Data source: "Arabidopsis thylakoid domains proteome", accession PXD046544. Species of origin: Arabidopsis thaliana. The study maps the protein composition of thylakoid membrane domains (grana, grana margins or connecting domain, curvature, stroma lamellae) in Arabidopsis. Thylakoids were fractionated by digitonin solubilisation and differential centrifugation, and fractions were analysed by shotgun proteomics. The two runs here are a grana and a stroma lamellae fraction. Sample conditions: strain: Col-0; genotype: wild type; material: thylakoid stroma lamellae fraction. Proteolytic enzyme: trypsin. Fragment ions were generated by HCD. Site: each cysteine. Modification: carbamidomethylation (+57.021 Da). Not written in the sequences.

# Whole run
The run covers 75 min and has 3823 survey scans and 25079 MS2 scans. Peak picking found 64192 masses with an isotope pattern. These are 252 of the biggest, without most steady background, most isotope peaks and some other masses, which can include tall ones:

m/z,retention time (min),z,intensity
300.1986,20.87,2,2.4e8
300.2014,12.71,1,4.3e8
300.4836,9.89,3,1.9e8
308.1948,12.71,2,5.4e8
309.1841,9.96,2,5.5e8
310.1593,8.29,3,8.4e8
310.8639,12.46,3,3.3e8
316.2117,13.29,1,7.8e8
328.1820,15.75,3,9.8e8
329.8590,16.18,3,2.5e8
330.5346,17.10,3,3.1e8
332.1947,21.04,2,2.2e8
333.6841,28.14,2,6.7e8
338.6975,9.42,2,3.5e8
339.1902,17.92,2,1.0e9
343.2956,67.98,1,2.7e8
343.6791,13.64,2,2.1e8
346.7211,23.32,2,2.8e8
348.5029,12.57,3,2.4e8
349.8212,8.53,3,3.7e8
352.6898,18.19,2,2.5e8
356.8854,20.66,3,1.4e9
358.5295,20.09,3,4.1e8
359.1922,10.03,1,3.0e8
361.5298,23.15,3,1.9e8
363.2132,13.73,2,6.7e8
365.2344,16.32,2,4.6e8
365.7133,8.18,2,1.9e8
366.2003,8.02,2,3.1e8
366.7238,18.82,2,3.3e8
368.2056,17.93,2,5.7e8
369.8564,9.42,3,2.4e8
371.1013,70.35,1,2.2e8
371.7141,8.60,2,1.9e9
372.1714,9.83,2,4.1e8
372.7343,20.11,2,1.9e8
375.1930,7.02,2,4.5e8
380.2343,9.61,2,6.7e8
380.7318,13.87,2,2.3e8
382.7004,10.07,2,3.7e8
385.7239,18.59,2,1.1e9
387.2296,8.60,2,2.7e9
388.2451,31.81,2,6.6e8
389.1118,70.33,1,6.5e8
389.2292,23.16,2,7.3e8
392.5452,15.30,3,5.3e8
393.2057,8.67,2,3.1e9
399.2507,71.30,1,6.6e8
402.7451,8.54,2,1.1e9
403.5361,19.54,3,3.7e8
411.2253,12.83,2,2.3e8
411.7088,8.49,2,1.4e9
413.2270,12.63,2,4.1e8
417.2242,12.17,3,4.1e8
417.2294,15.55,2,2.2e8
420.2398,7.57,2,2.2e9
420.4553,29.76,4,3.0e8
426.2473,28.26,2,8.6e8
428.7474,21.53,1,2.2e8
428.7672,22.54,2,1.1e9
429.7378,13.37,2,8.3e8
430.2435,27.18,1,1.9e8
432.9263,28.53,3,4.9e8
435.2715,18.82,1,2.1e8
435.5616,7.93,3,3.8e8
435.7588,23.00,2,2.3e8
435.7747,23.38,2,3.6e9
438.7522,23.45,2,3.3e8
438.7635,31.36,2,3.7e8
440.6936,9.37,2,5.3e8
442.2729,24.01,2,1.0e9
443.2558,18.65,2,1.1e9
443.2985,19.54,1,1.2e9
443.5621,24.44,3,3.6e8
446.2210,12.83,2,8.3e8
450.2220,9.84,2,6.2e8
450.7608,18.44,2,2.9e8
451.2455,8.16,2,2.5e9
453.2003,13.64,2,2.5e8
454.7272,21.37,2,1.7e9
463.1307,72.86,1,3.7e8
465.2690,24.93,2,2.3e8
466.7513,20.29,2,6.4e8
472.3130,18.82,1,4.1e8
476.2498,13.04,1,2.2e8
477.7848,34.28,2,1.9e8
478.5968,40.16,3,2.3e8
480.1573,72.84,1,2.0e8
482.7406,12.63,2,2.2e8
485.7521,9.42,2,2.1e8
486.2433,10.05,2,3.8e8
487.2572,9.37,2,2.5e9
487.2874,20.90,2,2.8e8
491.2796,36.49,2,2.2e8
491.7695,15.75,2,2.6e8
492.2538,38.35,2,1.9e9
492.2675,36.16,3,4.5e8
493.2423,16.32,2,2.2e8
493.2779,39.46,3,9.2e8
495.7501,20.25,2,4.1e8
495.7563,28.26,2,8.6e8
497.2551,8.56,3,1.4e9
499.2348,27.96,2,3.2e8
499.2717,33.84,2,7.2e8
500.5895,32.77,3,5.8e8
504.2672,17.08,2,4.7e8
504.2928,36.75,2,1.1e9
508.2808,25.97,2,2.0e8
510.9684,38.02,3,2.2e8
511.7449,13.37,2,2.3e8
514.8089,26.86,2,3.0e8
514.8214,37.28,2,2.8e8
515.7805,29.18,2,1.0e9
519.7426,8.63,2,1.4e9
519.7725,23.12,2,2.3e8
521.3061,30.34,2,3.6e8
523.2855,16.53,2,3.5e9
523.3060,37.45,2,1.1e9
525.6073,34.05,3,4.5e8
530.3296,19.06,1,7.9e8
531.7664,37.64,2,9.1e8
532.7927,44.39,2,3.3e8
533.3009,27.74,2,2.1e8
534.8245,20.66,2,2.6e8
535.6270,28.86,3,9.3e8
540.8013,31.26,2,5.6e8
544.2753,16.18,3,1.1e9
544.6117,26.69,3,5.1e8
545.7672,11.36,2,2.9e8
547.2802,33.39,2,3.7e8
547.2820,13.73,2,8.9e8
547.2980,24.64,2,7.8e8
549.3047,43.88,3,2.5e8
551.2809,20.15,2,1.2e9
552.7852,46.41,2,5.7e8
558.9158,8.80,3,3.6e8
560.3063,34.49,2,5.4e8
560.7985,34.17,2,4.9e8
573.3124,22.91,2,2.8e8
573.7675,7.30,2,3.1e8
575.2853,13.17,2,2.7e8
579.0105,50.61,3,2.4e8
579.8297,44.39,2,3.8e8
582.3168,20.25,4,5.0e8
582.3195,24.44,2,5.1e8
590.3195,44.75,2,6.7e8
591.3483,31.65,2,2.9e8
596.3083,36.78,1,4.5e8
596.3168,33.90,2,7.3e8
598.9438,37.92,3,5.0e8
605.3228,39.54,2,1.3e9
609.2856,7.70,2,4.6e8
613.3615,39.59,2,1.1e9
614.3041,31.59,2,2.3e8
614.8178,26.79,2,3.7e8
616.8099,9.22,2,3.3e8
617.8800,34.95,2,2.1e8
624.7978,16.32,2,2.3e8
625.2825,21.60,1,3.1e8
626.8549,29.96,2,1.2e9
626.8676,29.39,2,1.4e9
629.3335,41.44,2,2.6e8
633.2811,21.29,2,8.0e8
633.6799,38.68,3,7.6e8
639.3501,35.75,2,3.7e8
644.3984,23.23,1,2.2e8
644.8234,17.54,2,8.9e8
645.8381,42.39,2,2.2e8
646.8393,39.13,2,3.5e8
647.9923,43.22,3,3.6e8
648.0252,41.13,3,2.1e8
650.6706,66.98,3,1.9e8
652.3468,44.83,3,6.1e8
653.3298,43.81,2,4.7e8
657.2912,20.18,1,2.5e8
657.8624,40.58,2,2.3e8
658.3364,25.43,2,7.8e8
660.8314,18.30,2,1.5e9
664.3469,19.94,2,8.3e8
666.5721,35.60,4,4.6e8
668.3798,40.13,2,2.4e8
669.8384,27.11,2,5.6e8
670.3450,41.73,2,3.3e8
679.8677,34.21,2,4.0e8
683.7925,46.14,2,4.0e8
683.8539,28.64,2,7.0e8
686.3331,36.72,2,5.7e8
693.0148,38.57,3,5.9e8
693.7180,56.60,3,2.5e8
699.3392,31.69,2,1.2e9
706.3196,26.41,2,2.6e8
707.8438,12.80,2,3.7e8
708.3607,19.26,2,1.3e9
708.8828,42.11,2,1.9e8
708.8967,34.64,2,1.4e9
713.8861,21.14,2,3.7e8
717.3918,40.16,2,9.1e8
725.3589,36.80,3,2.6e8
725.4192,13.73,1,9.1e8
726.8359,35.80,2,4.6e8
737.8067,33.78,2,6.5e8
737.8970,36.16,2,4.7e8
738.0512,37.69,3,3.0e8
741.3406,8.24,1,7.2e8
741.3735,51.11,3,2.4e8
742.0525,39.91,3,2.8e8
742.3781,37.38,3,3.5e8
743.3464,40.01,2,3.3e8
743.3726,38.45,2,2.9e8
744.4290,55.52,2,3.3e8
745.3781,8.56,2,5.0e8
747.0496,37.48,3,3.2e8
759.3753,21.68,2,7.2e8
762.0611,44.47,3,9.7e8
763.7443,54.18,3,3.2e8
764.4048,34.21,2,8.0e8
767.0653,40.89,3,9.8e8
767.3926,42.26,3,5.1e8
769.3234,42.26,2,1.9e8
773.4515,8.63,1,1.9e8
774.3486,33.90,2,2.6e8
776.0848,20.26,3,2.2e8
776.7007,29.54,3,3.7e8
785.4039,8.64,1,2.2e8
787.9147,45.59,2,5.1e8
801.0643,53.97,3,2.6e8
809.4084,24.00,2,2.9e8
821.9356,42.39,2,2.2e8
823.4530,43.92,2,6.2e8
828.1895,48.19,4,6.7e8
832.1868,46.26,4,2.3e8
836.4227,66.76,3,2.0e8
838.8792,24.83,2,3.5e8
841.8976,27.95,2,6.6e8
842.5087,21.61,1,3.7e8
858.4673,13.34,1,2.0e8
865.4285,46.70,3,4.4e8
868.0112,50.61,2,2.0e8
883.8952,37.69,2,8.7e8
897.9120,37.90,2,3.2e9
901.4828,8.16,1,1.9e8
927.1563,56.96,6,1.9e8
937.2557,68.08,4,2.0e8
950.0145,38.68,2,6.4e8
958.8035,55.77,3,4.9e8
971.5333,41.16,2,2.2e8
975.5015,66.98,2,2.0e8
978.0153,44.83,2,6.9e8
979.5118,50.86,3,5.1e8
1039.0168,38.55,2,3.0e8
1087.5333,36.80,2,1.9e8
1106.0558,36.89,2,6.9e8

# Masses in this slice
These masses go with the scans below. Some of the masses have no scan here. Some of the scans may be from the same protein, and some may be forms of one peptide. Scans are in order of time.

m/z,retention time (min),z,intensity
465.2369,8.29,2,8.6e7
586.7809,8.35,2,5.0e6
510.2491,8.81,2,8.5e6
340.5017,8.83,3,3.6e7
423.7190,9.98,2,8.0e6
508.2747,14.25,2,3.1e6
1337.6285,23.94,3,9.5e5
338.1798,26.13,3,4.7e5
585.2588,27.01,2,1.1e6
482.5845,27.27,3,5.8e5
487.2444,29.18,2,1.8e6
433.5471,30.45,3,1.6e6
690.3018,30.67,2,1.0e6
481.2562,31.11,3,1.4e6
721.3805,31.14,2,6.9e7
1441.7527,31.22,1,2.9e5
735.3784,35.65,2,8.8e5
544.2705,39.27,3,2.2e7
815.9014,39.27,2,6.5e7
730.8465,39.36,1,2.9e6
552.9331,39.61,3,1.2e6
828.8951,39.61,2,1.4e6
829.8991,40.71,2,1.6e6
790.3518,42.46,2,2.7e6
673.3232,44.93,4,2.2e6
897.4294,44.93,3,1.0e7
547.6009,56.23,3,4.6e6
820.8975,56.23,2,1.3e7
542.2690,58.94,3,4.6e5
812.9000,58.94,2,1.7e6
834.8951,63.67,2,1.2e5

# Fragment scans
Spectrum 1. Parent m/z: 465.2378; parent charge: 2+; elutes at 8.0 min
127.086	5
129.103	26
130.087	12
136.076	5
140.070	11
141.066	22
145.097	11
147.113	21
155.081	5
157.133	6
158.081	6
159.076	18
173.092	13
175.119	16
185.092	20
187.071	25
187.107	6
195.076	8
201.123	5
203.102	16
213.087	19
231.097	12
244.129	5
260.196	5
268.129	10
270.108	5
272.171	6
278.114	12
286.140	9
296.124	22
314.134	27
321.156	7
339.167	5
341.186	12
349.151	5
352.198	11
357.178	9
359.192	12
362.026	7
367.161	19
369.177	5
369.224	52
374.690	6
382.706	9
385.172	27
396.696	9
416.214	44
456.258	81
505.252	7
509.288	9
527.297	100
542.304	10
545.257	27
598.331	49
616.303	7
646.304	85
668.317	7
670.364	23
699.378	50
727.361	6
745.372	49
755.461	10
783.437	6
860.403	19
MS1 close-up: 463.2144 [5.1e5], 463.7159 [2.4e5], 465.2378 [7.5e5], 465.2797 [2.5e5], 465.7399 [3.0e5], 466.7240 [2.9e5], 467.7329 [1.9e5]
Putative peptide: ETTAASPPR
Probability correct: 0.99
Alternatives: -
Fragment ions: y_1 175.119; y_2 272.171; y_3 369.224; y_4 456.258; y_5 527.297; y_6 598.331; y_7 699.378; b_2 231.097; y_3-17 352.198; y_5-18 509.288; y_7-18(2+) 341.186; b_2-18 213.087; b_3-18 314.134; b_4-18 385.172; a_2 203.102; int. AS-18 141.066; int. TA-28 145.097; int. TA-18 155.081; int. AS 159.076; int. TA 173.092; int. SP 185.092; int. TAA 244.129
Probable second peptide in the scan: ADVTEGPDK [z=2] - y_1 147.113; b_2 187.071; b_3 286.140; y_3 359.192; y_4 416.214; y_5 545.257; y_6 646.304; y_7 745.372; y_8 860.403

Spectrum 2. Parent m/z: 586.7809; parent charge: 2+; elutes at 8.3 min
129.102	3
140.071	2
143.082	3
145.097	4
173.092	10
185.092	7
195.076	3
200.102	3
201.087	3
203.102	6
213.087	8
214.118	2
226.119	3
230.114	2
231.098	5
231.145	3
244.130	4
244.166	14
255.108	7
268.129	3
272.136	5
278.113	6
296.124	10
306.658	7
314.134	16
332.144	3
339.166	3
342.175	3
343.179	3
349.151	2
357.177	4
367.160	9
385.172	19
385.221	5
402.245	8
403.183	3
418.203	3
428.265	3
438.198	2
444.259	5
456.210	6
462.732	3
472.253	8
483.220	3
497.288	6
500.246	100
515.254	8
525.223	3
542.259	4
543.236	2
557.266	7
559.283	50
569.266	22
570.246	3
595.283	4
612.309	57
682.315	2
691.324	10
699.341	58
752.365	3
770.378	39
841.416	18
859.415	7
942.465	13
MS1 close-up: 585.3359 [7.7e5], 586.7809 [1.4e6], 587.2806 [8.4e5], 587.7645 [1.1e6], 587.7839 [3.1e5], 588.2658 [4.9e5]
Relative to scan 1, this peptide measures about 243.09 Da heavier. Recurring here: that scan's b_2. Shifted by that mass: scan 1's y_1 to 418.203 (y_3 here), y_2 to 515.254 (y_4 here), y_3 to 612.309 (y_5 here), y_4 to 699.341 (y_6 here), y_5 to 770.378 (y_7 here).
Putative peptide: ETTAASPPRQD
Probability correct: 0.99
Alternatives: -
Fragment ions: y_3 418.203; y_4 515.254; y_5 612.309; y_5(2+) 306.658; y_6 699.341; y_7 770.378; y_8 841.416; y_9 942.465; b_2 231.098; b_3 332.144; b_4 403.183; y_5-17 595.283; y_6-17 682.315; y_7-18 752.365; y_9-18(2+) 462.732; b_2-18 213.087; b_3-18 314.134; b_4-18 385.172; b_5-18 456.210; b_6-18 543.236; a_2 203.102; int. AA 143.082; int. TA-28 145.097; int. TA 173.092; int. SP 185.092; int. TAA-18 226.119; int. AAS 230.114; int. TAA 244.130

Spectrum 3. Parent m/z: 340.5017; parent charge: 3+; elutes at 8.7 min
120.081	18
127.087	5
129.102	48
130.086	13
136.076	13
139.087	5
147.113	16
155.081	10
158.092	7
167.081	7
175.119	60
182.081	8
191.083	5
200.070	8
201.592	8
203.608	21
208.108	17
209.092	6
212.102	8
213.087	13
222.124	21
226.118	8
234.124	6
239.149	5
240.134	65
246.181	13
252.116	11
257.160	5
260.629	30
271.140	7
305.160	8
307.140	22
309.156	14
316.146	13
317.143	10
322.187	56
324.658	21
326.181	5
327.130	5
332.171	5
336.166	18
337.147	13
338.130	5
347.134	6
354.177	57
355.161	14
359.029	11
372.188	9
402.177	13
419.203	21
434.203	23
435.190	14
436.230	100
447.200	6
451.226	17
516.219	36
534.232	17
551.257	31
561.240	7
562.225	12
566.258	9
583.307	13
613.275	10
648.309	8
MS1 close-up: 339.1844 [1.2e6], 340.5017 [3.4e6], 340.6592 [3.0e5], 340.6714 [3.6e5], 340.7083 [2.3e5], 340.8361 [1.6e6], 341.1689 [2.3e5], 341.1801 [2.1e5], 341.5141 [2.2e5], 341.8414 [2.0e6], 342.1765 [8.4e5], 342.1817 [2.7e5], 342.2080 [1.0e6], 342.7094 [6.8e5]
Putative peptide: EKNPDNFR
Probability correct: 0.99
Alternatives: -
Fragment ions: y_1 175.119; y_2 322.187; y_3 436.230; y_4 551.257; y_5 648.309; y_5(2+) 324.658; b_3 372.188; y_1-17 158.092; y_2-17 305.160; y_3-17 419.203; y_4-17 534.232; y_5-17(2+) 316.146; b_2-18 240.134; b_3-18 354.177; b_3-17 355.161; b_4-18 451.226; b_4-18(2+) 226.118; b_5-18 566.258; int. NP 212.102; int. PD 213.087; int. NPD 327.130; Imm-F 120.081

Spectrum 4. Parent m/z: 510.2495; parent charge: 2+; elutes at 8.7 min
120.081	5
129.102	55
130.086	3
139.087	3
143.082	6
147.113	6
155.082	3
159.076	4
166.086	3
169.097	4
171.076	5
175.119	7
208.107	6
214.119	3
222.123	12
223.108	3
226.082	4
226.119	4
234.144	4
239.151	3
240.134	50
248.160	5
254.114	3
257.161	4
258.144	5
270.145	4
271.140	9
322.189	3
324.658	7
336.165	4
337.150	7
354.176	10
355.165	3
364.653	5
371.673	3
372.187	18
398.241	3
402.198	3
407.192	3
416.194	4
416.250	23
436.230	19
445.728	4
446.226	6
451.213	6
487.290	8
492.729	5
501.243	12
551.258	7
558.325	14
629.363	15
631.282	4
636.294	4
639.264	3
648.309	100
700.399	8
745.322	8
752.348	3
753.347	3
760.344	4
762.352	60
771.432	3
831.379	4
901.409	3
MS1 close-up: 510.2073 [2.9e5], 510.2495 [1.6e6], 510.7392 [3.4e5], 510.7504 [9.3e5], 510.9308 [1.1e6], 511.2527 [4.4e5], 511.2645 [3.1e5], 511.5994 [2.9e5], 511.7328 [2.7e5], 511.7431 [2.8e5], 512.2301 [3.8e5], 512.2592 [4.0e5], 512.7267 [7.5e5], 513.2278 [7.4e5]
The same neutral mass as scan 3, at another charge and at about the same time. The peaks in common include that scan's b_3, y_1, y_2, y_3, y_4, y_5 and y_5(2+).
Putative peptide: EKNPDNFR
Probability correct: 0.99
Alternatives: -
Fragment ions: y_1 175.119; y_2 322.189; y_3 436.230; y_4 551.258; y_5 648.309; y_5(2+) 324.658; y_6 762.352; y_7(2+) 445.728; b_2 258.144; b_3 372.187; y_5-17 631.282; y_6-17 745.322; b_2-18 240.134; b_3-18 354.176; b_3-17 355.165; b_4-18(2+) 226.119; p-18(2+) 501.243; Imm-F 120.081

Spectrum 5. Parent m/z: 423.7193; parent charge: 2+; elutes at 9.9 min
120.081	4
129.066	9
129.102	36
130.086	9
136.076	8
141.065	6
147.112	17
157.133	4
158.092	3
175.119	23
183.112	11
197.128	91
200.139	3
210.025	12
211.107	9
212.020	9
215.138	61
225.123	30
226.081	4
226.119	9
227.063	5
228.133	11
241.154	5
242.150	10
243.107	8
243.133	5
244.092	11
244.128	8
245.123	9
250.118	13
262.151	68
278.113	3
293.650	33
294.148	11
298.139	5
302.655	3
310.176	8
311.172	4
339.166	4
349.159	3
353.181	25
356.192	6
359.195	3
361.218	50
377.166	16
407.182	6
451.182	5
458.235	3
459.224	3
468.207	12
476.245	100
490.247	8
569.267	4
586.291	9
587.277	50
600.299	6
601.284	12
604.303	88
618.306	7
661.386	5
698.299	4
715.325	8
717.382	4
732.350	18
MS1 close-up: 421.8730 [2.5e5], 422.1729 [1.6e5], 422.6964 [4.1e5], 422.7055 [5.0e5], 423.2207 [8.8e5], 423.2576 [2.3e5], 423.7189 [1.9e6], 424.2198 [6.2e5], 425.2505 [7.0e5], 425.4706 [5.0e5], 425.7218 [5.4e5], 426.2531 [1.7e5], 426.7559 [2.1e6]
Putative peptide: ELQDVSR
Probability correct: 0.99
Alternatives: -
Fragment ions: y_1 175.119; y_2 262.151; y_3 361.218; y_4 476.245; y_5 604.303; y_5(2+) 302.655; y_6 717.382; y_6(2+) 359.195; b_2 243.133; y_1-17 158.092; y_2-17 245.123; y_4-18 458.235; y_4-17 459.224; y_5-18 586.291; y_5-17 587.277; y_5-18(2+) 293.650; b_2-18 225.123; b_3-18 353.181; b_4-18 468.207; a_2 215.138; int. LQ 242.150; int. QD 244.092

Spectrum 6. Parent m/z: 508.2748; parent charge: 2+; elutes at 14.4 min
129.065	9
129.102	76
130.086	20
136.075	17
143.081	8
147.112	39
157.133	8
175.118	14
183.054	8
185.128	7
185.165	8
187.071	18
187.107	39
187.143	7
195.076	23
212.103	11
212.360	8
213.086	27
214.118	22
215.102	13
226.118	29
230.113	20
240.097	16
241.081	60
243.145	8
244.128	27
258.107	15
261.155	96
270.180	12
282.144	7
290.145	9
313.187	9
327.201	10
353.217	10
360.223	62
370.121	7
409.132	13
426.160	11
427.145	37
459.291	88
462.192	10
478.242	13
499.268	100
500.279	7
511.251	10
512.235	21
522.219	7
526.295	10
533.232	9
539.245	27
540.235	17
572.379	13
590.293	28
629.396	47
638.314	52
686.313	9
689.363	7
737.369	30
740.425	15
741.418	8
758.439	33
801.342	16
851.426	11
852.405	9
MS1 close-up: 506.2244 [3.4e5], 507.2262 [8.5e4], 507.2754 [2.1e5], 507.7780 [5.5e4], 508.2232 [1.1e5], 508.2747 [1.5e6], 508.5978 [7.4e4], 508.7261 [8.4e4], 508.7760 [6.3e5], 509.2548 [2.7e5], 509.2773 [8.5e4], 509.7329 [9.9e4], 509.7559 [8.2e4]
Putative peptide: QEEGIVVNK
Probability correct: 0.99
Alternatives: -
Fragment ions: y_1 147.112; y_2 261.155; y_3 360.223; y_4 459.291; y_5 572.379; y_6 629.396; y_7 758.439; b_2 258.107; y_1-18 129.102; y_1-17 130.086; y_2-18 243.145; y_2-17 244.128; y_7-18 740.425; y_7-17 741.418; b_2-18 240.097; b_2-17 241.081; b_3-17 370.121; b_4-18 426.160; b_4-17 427.145; b_5-18 539.245; b_6-18 638.314; b_8-18 851.426; b_8-17 852.405; a_2 230.113; p-18(2+) 499.268; int. EG 187.071; int. VN 214.118; int. GIV 270.180; int. VVN 313.187

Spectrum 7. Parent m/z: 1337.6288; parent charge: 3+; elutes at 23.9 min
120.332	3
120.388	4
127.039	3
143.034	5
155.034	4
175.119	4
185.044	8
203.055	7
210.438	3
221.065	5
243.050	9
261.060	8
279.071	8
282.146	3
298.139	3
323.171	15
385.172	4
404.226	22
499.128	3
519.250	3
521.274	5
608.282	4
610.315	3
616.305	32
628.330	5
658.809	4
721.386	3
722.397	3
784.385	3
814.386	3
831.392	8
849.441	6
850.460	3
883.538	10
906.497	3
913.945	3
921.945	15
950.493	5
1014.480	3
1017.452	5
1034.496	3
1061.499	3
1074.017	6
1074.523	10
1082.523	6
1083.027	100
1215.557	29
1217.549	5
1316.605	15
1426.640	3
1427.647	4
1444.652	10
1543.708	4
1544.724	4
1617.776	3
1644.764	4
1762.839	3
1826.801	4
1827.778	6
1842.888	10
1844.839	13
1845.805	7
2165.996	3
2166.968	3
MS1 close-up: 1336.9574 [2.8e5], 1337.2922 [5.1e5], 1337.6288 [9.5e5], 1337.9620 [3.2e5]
Putative peptide: ALSPAESQTEDQTQTQEPPQPTTVQTPTGESQPN(+0.98)GTAR selected as M+2
Probability correct: 0.55
Alternatives: -
Fragment ions: y_1 175.119; y_4 404.226; y_5 519.250; y_6 616.305; y_8 831.392; y_10 1017.452; y_12 1215.557; y_12(2+) 608.282; y_13 1316.605; y_13(2+) 658.809; y_14 1444.652; y_15 1543.708; y_16 1644.764; y_18 1842.888; y_18(2+) 921.945; y_20(2+) 1034.496; y_21(2+) 1083.027; b_8 784.385; b_10 1014.480; b_17 1844.839; b_20 2166.968; y_14-18 1426.640; y_14-17 1427.647; y_16-17(2+) 814.386; y_21-18(2+) 1074.017; y_21-17(2+) 1074.523; b_17-18 1826.801; b_17-17 1827.778; int. PAE 298.139; int. PPQ 323.171; int. SPAE 385.172; int. PPQPT 521.274; int. PTTVQT 628.330; y_15 iso1 1544.724

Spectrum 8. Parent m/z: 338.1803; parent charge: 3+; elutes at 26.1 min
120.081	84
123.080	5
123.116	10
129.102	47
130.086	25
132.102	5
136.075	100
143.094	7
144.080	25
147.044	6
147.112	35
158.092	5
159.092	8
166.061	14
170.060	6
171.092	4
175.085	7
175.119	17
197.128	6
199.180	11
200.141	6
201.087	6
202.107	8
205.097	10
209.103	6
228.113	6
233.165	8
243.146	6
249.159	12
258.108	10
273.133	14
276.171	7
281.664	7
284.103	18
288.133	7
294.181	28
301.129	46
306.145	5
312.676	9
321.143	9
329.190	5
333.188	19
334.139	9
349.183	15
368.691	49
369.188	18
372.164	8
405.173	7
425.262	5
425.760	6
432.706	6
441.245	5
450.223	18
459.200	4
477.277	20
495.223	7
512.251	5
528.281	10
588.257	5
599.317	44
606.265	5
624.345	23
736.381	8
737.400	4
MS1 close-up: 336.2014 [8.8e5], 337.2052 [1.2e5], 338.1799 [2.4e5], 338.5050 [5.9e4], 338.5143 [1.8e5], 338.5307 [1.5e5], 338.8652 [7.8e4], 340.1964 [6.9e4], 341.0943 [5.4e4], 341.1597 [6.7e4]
Putative peptide: IYHASFFK
Probability correct: 0.99
Alternatives: -
Fragment ions: y_1 147.112; y_2 294.181; y_3 441.245; y_4 528.281; y_5 599.317; y_6 736.381; y_6(2+) 368.691; y_7(2+) 450.223; y_1-18 129.102; y_1-17 130.086; y_2-18 276.171; a_2 249.159; int. HA 209.103; int. YH-28 273.133; int. ASF-18 288.133; int. YH 301.129; int. ASF 306.145; int. YHA 372.164; int. YHAS 459.200; Imm-F 120.081; Imm-Y 136.075

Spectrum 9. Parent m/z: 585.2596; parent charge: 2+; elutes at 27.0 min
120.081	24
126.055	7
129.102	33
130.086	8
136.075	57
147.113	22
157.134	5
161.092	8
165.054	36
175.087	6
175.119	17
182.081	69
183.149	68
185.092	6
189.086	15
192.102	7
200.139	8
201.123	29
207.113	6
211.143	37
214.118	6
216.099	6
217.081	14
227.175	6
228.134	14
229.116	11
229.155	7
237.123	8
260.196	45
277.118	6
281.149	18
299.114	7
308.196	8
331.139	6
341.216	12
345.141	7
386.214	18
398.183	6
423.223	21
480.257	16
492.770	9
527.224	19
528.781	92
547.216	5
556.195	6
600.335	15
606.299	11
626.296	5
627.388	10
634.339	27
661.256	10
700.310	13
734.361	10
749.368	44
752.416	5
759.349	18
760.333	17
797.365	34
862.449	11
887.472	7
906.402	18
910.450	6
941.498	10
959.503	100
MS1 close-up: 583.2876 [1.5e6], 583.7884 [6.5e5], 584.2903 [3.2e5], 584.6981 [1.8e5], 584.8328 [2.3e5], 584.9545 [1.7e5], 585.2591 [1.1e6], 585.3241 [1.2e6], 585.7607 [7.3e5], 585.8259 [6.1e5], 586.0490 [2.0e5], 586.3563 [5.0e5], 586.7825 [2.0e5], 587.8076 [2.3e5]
Putative peptide: SEQW(+15.99)NVEVY
Probability correct: 0.75
Alternatives: -
Fragment ions: y_1 182.081; y_2 281.149; b_2 217.081; b_3 345.141; b_4 547.216; b_5 661.256; b_6 760.333; a_2 189.086; Imm-Y 136.075

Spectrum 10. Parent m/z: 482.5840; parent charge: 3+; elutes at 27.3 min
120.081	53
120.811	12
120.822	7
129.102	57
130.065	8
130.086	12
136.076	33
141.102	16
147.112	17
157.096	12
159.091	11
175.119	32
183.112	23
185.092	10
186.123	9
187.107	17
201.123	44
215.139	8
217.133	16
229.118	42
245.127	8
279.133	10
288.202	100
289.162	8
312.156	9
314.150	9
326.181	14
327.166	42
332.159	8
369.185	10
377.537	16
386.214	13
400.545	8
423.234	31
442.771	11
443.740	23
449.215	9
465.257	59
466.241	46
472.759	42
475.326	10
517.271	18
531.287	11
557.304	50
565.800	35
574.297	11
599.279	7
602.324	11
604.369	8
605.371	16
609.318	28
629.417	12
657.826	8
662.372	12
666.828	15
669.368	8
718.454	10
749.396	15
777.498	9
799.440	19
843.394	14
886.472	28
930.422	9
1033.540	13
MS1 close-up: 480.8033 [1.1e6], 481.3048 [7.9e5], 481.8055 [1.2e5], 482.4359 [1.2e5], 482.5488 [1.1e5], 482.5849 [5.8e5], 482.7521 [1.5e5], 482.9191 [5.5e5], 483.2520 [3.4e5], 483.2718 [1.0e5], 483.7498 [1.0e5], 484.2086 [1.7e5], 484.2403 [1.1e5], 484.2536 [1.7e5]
Putative peptide: LDSPFSGGKPGDLR
Probability correct: 0.99
Alternatives: -
Fragment ions: y_1 175.119; y_2 288.202; y_5 557.304; y_8 799.440; y_9 886.472; y_9(2+) 443.740; y_10 1033.540; y_10(2+) 517.271; y_11(2+) 565.800; y_11(3+) 377.537; y_12(2+) 609.318; y_13(2+) 666.828; b_2 229.118; y_13-18(2+) 657.826; a_2 201.123; int. SPF-18 314.150; int. SPF 332.159; int. PFSGGK 574.297; Imm-F 120.081

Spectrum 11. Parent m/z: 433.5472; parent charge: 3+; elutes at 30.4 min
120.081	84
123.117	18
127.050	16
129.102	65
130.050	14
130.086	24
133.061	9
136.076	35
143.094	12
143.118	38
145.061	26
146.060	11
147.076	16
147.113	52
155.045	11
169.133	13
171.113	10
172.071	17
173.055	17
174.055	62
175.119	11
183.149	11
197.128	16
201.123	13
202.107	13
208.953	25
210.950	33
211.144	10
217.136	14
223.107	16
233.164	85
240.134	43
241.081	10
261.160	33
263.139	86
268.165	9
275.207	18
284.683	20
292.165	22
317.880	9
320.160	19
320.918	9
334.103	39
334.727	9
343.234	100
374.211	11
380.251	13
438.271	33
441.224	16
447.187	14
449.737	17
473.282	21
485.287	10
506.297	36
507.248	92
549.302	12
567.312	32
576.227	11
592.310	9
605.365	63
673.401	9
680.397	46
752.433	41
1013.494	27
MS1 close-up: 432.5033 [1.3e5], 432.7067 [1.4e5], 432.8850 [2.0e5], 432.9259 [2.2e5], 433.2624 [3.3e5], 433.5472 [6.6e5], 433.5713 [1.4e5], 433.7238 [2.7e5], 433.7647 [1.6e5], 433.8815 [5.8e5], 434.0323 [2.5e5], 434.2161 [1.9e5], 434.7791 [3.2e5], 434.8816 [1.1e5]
Putative peptide: DGIDW(+31.99)LEYKK
Probability correct: 0.90
Alternatives: -
Fragment ions: y_1 147.113; y_2 275.207; y_3 438.271; y_4 567.312; y_5 680.397; y_6(2+) 449.737; y_7 1013.494; y_7(2+) 507.248; b_2 173.055; y_1-18 129.102; y_1-17 130.086; y_4-18 549.302; y_6-17(2+) 441.224; b_2-18 155.045; a_2 145.061; int. IDW(+31.99) 447.187; int. DW(+31.99)LE 576.227; Imm-Y 136.076

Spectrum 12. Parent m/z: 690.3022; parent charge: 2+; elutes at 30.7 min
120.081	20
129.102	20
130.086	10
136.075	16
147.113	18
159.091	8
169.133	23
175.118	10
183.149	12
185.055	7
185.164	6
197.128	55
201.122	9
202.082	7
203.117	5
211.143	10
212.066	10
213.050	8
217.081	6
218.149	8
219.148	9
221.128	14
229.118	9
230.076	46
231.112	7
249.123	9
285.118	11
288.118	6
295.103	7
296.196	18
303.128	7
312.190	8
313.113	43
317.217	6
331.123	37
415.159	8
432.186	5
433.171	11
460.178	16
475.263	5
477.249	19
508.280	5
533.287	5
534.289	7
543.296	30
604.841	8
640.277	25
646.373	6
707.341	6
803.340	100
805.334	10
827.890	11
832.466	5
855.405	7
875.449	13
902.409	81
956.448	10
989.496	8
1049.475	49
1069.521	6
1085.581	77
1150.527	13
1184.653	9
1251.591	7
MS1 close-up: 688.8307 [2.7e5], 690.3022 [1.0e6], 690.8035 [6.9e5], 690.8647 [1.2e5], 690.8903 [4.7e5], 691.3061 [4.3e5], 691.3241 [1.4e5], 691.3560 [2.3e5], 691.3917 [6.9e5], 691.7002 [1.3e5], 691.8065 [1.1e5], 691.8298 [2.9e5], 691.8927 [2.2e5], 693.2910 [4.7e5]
Putative peptide: DNTFVYM(+31.99)CGLK
Probability correct: 0.90
Alternatives: -
Fragment ions: y_1 147.113; y_3 317.217; y_4 477.249; y_5 640.277; y_6 803.340; y_7 902.409; y_8 1049.475; y_9 1150.527; b_2 230.076; b_3 331.123; y_1-18 129.102; y_1-17 130.086; b_2-18 212.066; b_2-17 213.050; b_3-18 313.113; b_4-18 460.178; a_2 202.082; a_3 303.128; int. TF-28 221.128; int. TF-18 231.112; int. TF 249.123; Imm-F 120.081; Imm-Y 136.075

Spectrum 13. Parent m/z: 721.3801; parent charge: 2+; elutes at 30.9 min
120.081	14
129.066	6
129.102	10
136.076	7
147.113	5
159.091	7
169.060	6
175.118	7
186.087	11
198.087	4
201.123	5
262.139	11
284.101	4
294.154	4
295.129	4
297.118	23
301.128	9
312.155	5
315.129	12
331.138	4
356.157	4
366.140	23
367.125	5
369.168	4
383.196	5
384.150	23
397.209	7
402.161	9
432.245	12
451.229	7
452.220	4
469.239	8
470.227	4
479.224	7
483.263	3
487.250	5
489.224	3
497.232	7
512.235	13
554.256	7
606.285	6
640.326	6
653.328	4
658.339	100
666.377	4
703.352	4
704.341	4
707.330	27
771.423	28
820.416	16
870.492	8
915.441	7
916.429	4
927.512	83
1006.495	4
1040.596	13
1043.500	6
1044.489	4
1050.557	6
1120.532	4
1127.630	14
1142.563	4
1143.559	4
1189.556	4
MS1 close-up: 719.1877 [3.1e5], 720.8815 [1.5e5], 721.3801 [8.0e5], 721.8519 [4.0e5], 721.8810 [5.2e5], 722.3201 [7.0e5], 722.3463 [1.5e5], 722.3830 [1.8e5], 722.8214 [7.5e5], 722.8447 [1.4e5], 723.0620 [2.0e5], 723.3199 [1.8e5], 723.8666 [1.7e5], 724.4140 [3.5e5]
Putative peptide: EGQSIGVIPEGIDK
Probability correct: 0.99
Alternatives: -
Fragment ions: y_1 147.113; y_2 262.139; y_4 432.245; y_6 658.339; y_7 771.423; y_8 870.492; y_9 927.512; y_10 1040.596; y_11 1127.630; b_3 315.129; b_4 402.161; y_1-18 129.102; y_6-18 640.326; b_2-18 169.060; b_3-18 297.118; b_4-18 384.150; b_5-18 497.232; b_6-18 554.256; b_7-18 653.328; int. GQ 186.087; int. SI 201.123; int. IPEG 397.209; int. PEGID 512.235

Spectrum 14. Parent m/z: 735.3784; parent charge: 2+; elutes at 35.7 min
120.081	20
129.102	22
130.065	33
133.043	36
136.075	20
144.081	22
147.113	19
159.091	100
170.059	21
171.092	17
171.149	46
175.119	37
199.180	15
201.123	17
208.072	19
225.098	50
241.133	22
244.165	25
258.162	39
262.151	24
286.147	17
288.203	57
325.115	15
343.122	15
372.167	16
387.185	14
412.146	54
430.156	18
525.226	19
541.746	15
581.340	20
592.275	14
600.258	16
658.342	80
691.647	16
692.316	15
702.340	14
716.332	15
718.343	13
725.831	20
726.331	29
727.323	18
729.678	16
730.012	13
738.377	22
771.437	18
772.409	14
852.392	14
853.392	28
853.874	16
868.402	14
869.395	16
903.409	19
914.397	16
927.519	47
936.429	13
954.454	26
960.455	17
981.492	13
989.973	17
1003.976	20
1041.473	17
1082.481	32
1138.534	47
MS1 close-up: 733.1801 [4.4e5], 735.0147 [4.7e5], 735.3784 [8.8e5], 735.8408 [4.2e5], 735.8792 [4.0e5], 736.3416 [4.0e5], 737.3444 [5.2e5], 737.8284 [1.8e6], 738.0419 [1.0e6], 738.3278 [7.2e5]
Compared with scan 13, the neutral mass is about 28.00 Da heavier. Shared peaks include scan 13's y_1, y_6, y_7 and y_9. Moved by the same mass: scan 13's b_3 to 343.122, b_4 to 430.156.
Putative peptide: (+27.99)-EGQSIGVIPEGIDK
Probability correct: 0.90
Alternatives: -
Fragment ions: y_1 147.113; y_6 658.342; y_7 771.437; y_9 927.519; b_3 343.122; b_4 430.156; b_6 600.258; y_1-18 129.102; b_3-18 325.115; b_4-18 412.146; b_5-18 525.226

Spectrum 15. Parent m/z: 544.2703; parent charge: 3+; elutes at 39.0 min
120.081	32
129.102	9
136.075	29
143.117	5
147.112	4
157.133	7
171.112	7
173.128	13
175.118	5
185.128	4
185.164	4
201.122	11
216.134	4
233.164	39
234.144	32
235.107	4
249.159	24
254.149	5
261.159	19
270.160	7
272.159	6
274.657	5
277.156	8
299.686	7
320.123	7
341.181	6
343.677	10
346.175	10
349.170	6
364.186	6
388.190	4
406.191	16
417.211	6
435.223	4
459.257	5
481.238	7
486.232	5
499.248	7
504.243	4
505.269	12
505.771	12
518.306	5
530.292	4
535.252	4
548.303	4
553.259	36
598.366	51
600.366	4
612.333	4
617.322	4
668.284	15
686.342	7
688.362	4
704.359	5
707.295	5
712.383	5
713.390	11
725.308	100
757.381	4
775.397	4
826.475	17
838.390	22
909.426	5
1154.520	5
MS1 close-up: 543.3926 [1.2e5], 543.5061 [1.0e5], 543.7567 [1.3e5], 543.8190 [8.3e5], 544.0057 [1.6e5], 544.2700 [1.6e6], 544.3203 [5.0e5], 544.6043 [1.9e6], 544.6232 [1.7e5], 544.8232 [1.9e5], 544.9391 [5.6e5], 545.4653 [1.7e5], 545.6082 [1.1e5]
Putative peptide: LYSIASSAIGDFGDSK
Probability correct: 0.99
Alternatives: -
Fragment ions: y_1 147.112; y_2 234.144; y_3 349.170; y_4 406.191; y_5 553.259; y_6 668.284; y_7 725.308; y_8 838.390; y_9 909.426; y_12 1154.520; b_2 277.156; b_3 364.186; b_5 548.303; y_1-18 129.102; y_2-18 216.134; y_5-18 535.252; y_7-18 707.295; b_3-18 346.175; b_4-18 459.257; b_5-18 530.292; b_6-18 617.322; b_7-18 704.359; b_8-18 775.397; a_2 249.159; int. IG-28 143.117; int. IA-28 157.133; int. IG 171.112; int. SI-28 173.128; int. IA 185.128; int. SI 201.122; int. SIA-18 254.149; int. SIA 272.159; int. GDF 320.123; int. YSIA 435.223; Imm-F 120.081; Imm-Y 136.075

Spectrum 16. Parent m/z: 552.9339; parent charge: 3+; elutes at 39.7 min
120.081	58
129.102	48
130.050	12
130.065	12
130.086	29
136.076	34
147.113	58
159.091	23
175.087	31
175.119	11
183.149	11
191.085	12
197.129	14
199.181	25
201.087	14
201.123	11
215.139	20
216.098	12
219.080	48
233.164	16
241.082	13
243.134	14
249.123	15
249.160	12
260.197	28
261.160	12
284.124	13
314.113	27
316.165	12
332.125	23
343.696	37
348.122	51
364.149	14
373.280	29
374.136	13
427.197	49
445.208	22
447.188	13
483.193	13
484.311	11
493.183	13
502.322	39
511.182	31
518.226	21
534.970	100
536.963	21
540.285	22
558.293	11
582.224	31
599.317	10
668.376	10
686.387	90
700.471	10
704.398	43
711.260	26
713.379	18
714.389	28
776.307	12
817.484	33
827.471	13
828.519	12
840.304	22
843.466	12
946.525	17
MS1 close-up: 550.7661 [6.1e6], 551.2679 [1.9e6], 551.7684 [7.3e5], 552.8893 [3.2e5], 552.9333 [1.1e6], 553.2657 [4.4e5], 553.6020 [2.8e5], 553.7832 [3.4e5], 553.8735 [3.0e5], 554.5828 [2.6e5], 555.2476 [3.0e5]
Putative peptide: M(+15.99)AEYAEELW(+15.99)ELLK
Probability correct: 0.90
Alternatives: -
Fragment ions: y_1 147.113; y_2 260.197; y_3 373.280; y_4 502.322; y_5 704.398; y_6 817.484; y_7 946.525; b_2 219.080; b_3 348.122; b_4 511.182; b_5 582.224; b_6 711.260; b_7 840.304; y_1-18 129.102; y_1-17 130.086; y_4-18 484.311; y_5-18 686.387; y_5-18(2+) 343.696; b_3-64 284.124; b_4-64 447.188; b_5-64 518.226; b_7-64 776.307; a_2 191.085; a_4 483.193; int. AE 201.087; int. EL-28 215.139; int. EL 243.134; int. W(+15.99)E-18 314.113; int. LW(+15.99) 316.165; int. W(+15.99)E 332.125; int. AEY 364.149; int. ELW(+15.99)-18 427.197; int. ELW(+15.99) 445.208; int. LW(+15.99)EL 558.293; Imm-Y 136.076; Imm-W 159.091

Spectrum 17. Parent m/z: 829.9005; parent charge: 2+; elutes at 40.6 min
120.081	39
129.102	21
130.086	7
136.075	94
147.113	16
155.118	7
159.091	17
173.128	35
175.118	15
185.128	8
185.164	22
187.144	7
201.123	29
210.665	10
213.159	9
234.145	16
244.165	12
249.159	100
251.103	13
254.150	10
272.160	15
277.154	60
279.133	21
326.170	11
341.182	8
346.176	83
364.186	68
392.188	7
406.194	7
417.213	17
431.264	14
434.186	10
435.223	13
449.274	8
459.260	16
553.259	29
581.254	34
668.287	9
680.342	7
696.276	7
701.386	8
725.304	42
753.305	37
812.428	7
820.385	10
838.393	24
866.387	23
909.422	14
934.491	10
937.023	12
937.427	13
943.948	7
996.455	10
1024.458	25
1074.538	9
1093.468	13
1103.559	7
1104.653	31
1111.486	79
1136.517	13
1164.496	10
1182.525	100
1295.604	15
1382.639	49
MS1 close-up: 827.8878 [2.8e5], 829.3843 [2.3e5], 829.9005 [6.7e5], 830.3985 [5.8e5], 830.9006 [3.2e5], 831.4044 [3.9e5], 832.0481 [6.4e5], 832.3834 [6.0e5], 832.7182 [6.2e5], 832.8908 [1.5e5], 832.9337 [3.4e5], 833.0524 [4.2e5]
Putative peptide: none found

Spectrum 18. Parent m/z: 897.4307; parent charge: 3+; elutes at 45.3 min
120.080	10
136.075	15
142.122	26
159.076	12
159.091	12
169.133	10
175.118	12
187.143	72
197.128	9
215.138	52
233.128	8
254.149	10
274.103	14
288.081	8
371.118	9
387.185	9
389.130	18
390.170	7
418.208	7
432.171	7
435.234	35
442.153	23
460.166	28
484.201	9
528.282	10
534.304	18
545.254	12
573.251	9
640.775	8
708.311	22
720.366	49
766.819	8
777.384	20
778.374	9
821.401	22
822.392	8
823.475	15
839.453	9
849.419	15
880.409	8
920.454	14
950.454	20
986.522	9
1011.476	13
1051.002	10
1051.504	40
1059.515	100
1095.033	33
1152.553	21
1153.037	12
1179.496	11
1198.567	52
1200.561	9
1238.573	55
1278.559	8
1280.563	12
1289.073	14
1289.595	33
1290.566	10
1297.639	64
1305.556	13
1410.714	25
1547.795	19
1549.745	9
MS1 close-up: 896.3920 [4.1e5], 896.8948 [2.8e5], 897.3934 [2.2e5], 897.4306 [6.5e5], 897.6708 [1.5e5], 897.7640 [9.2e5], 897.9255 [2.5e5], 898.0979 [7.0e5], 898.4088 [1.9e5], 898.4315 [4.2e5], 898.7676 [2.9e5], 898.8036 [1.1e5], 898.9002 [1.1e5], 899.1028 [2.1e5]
Putative peptide: ITGDDAPGETWHIVFTTEGEVPYR
Probability correct: 0.99
Alternatives: -
Fragment ions: y_1 175.118; y_3 435.234; y_4 534.304; y_6 720.366; y_7 849.419; y_8 950.454; y_9 1051.504; y_10 1198.567; y_11 1297.639; y_12 1410.714; y_13 1547.795; y_18(2+) 1059.515; y_19(2+) 1095.033; y_20(2+) 1152.553; y_22(2+) 1238.573; y_23(2+) 1289.073; b_2 215.138; b_4 387.185; b_6 573.251; b_12 1280.563; b_12(2+) 640.775; y_3-17 418.208; y_18-17(2+) 1051.002; b_2-18 197.128; b_3-18 254.149; b_5-18 484.201; a_2 187.143; a_6 545.254; int. TG 159.076; int. TGD 274.103; int. GDD 288.081; int. TGDD 389.130; int. PGETWH 708.311; Imm-F 120.080; Imm-Y 136.075; Imm-W 159.091

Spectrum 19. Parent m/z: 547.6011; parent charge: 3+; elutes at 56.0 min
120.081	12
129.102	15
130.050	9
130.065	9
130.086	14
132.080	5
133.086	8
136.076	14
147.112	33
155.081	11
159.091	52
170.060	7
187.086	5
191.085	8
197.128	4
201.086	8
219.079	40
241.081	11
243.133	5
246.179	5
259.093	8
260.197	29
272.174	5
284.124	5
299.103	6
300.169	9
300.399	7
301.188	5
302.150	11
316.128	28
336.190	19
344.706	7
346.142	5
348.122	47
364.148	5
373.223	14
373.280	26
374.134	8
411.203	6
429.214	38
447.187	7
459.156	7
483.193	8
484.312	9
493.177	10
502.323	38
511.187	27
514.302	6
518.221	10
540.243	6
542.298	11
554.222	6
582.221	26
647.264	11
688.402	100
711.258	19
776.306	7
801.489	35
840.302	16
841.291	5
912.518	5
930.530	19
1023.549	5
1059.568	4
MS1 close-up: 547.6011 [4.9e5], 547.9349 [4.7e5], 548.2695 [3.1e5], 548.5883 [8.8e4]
Compared with scan 16, the neutral mass is about 16.00 Da lighter. The peaks in common include scan 16's b_4, b_5, b_6, b_7, y_1, y_2, y_3 and y_4. Moved by the same mass: that scan's y_5 to 688.402, y_6 to 801.489, y_7 to 930.530.
Putative peptide: M(+15.99)AEYAEELWELLK
Probability correct: 0.99
Alternatives: -
Fragment ions: y_1 147.112; y_2 260.197; y_3 373.280; y_4 502.323; y_5 688.402; y_5(2+) 344.706; y_6 801.489; y_7 930.530; y_8 1059.568; b_2 219.079; b_3 348.122; b_4 511.187; b_5 582.221; b_6 711.258; b_7 840.302; y_1-18 129.102; y_1-17 130.086; y_4-18 484.312; y_5-17(2+) 336.190; y_7-18 912.518; b_2-64 155.081; b_3-64 284.124; b_4-64 447.187; b_4-18 493.177; b_5-64 518.221; b_6-64 647.264; b_7-64 776.306; a_2 191.085; a_4 483.193; int. AE 201.086; int. EE-18 241.081; int. EL 243.133; int. EE 259.093; int. LW-28 272.174; int. LW 300.169; int. WE 316.128; int. AEY-18 346.142; int. AEY 364.148; int. ELW-18 411.203; int. ELW 429.214; int. LWEL 542.298; Imm-Y 136.076; Imm-W 159.091

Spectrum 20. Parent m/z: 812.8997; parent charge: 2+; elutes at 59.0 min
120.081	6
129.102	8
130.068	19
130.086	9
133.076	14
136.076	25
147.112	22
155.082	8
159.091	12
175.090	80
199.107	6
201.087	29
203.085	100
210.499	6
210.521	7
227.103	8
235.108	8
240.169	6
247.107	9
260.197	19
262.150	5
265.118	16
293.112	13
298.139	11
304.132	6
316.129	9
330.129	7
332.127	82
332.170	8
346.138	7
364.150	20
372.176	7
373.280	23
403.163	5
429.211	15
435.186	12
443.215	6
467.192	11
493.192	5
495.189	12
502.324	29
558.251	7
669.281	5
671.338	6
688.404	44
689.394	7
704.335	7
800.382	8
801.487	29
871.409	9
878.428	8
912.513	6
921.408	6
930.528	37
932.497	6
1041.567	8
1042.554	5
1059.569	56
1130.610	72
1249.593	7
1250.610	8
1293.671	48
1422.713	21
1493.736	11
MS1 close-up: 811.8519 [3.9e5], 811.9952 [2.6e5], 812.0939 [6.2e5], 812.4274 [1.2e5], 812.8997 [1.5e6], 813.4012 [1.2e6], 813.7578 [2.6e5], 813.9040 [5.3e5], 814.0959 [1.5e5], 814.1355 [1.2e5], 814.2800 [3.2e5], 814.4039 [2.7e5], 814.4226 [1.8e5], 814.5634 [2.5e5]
Relative to scan 19, this peptide measures about 16.00 Da lighter. The peaks in common include scan 19's y_1, y_2, y_3, y_4, y_5, y_6, y_7 and y_8. Shifted by that mass: that scan's b_2 to 203.085, b_3 to 332.127, b_4 to 495.189.
Putative peptide: MAEYAEELWELLK
Probability correct: 0.99
Alternatives: -
Fragment ions: y_1 147.112; y_2 260.197; y_3 373.280; y_4 502.324; y_5 688.404; y_6 801.487; y_7 930.528; y_8 1059.569; y_9 1130.610; y_10 1293.671; y_11 1422.713; y_12 1493.736; b_2 203.085; b_3 332.127; b_4 495.189; y_1-18 129.102; y_1-17 130.086; y_7-18 912.513; y_8-18 1041.567; y_8-17 1042.554; a_2 175.090; a_3 304.132; a_4 467.192; int. AE 201.087; int. YA 235.108; int. EY-28 265.118; int. EY 293.112; int. WE 316.129; int. AEE 330.129; int. AEY-18 346.138; int. AEY 364.150; int. EEL 372.176; int. ELW 429.211; int. AEYA 435.186; int. AEEL 443.215; int. EYAE 493.192; int. EELW 558.251; Imm-Y 136.076; Imm-W 159.091

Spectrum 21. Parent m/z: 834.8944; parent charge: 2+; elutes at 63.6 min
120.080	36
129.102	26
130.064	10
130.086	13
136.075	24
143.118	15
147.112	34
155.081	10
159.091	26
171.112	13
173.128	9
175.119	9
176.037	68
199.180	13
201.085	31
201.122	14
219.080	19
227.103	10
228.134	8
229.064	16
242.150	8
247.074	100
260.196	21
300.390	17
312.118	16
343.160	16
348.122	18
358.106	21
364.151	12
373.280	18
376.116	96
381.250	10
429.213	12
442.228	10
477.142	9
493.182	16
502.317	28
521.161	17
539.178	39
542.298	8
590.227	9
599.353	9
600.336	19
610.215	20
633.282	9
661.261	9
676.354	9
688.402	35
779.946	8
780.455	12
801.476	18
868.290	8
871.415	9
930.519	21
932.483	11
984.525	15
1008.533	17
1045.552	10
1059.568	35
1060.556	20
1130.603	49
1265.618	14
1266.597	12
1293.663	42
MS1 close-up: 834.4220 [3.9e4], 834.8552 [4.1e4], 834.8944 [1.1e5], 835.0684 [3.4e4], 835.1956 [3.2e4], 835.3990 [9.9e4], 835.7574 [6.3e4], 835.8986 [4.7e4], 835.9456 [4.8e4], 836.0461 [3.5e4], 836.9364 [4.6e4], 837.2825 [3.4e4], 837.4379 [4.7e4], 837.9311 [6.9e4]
Relative to scan 16, the neutral mass is about 11.99 Da heavier. Shared peaks include scan 16's y_1, y_2, y_3 and y_4.
Putative peptide: (+27.99)-M(+15.99)AEYAEELWELLK
Probability correct: 0.90
Alternatives: -
Fragment ions: y_1 147.112; y_2 260.196; y_3 373.280; y_4 502.317; y_5 688.402; y_6 801.476; y_7 930.519; y_8 1059.568; y_9 1130.603; y_10 1293.663; b_1 176.037; b_2 247.074; b_3 376.116; b_4 539.178; b_5 610.215; b_7 868.290; y_1-18 129.102; y_1-17 130.086; b_2-18 229.064; b_3-64 312.118; b_3-18 358.106; a_2 219.080; a_3 348.122; int. AE 201.085; int. AEY 364.151; int. ELW 429.213; int. LWEL 542.298; Imm-Y 136.075; Imm-W 159.091

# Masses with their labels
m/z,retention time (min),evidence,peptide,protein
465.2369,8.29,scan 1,ETTAASPPR,TATB
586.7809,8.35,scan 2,ETTAASPPRQD,TATB
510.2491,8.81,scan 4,EKNPDNFR,LFNR1
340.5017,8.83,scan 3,EKNPDNFR,LFNR1
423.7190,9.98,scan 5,ELQDVSR,TATB
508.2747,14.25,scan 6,QEEGIVVNK,LFNR1
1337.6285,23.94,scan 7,ALSPAESQTEDQTQTQEPPQPTTVQTPTGESQPN(+0.98)GTAR selected as M+2 (uncertain),"TATB, if the peptide is right"
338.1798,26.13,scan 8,IYHASFFK,MRL1
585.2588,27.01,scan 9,SEQW(+15.99)NVEVY (uncertain),"LFNR1, if the peptide is right"
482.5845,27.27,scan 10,LDSPFSGGKPGDLR,MRL1
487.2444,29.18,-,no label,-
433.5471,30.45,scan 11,DGIDW(+31.99)LEYKK,LFNR1
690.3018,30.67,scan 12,DNTFVYM(+31.99)CGLK,LFNR1 (or a close relative)
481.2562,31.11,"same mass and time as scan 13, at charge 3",EGQSIGVIPEGIDK,LFNR1
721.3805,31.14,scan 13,EGQSIGVIPEGIDK,LFNR1
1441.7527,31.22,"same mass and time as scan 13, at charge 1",EGQSIGVIPEGIDK,LFNR1
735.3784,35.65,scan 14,(+27.99)-EGQSIGVIPEGIDK,LFNR1
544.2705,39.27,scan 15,LYSIASSAIGDFGDSK,LFNR1
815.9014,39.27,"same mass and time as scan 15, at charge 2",LYSIASSAIGDFGDSK,LFNR1
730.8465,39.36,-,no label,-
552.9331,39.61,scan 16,M(+15.99)AEYAEELW(+15.99)ELLK,LFNR1
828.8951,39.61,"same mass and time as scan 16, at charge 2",M(+15.99)AEYAEELW(+15.99)ELLK,LFNR1
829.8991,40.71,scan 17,no label,-
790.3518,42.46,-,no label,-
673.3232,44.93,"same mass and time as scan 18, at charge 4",ITGDDAPGETWHIVFTTEGEVPYR,LFNR1
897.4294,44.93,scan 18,ITGDDAPGETWHIVFTTEGEVPYR,LFNR1
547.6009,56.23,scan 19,M(+15.99)AEYAEELWELLK,LFNR1
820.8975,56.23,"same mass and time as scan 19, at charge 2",M(+15.99)AEYAEELWELLK,LFNR1
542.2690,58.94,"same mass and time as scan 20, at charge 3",MAEYAEELWELLK,LFNR1
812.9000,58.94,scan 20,MAEYAEELWELLK,LFNR1
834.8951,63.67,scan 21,(+27.99)-M(+15.99)AEYAEELWELLK,LFNR1

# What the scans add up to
- Scans 1, 2 and 5: 3 peptides of Sec-independent protein translocase protein TATB, chloroplastic (TATB, Q9XH75). These scans cover residues 130-136 and 250-260 of its 260 residues. Scan 7 may belong here too.
- Scans 3, 4, 6, 11, 12, 13, 14, 15, 16, 18, 19, 20 and 21: 8 peptides of Ferredoxin--NADP reductase, leaf isozyme 1, chloroplastic (LFNR1, Q9FKW6). These scans cover residues 69-77, 94-131, 140-155, 267-274, 297-309, 311-321 and 338-347 of its 360 residues. 1 of the peptides could also come from a close relative. Scan 9 may belong here too.
- Scans 8 and 10: 2 peptides of Pentatricopeptide repeat-containing protein MRL1, chloroplastic (MRL1, Q0WLC6). These scans cover residues 437-444 and 1051-1064 of its 1089 residues.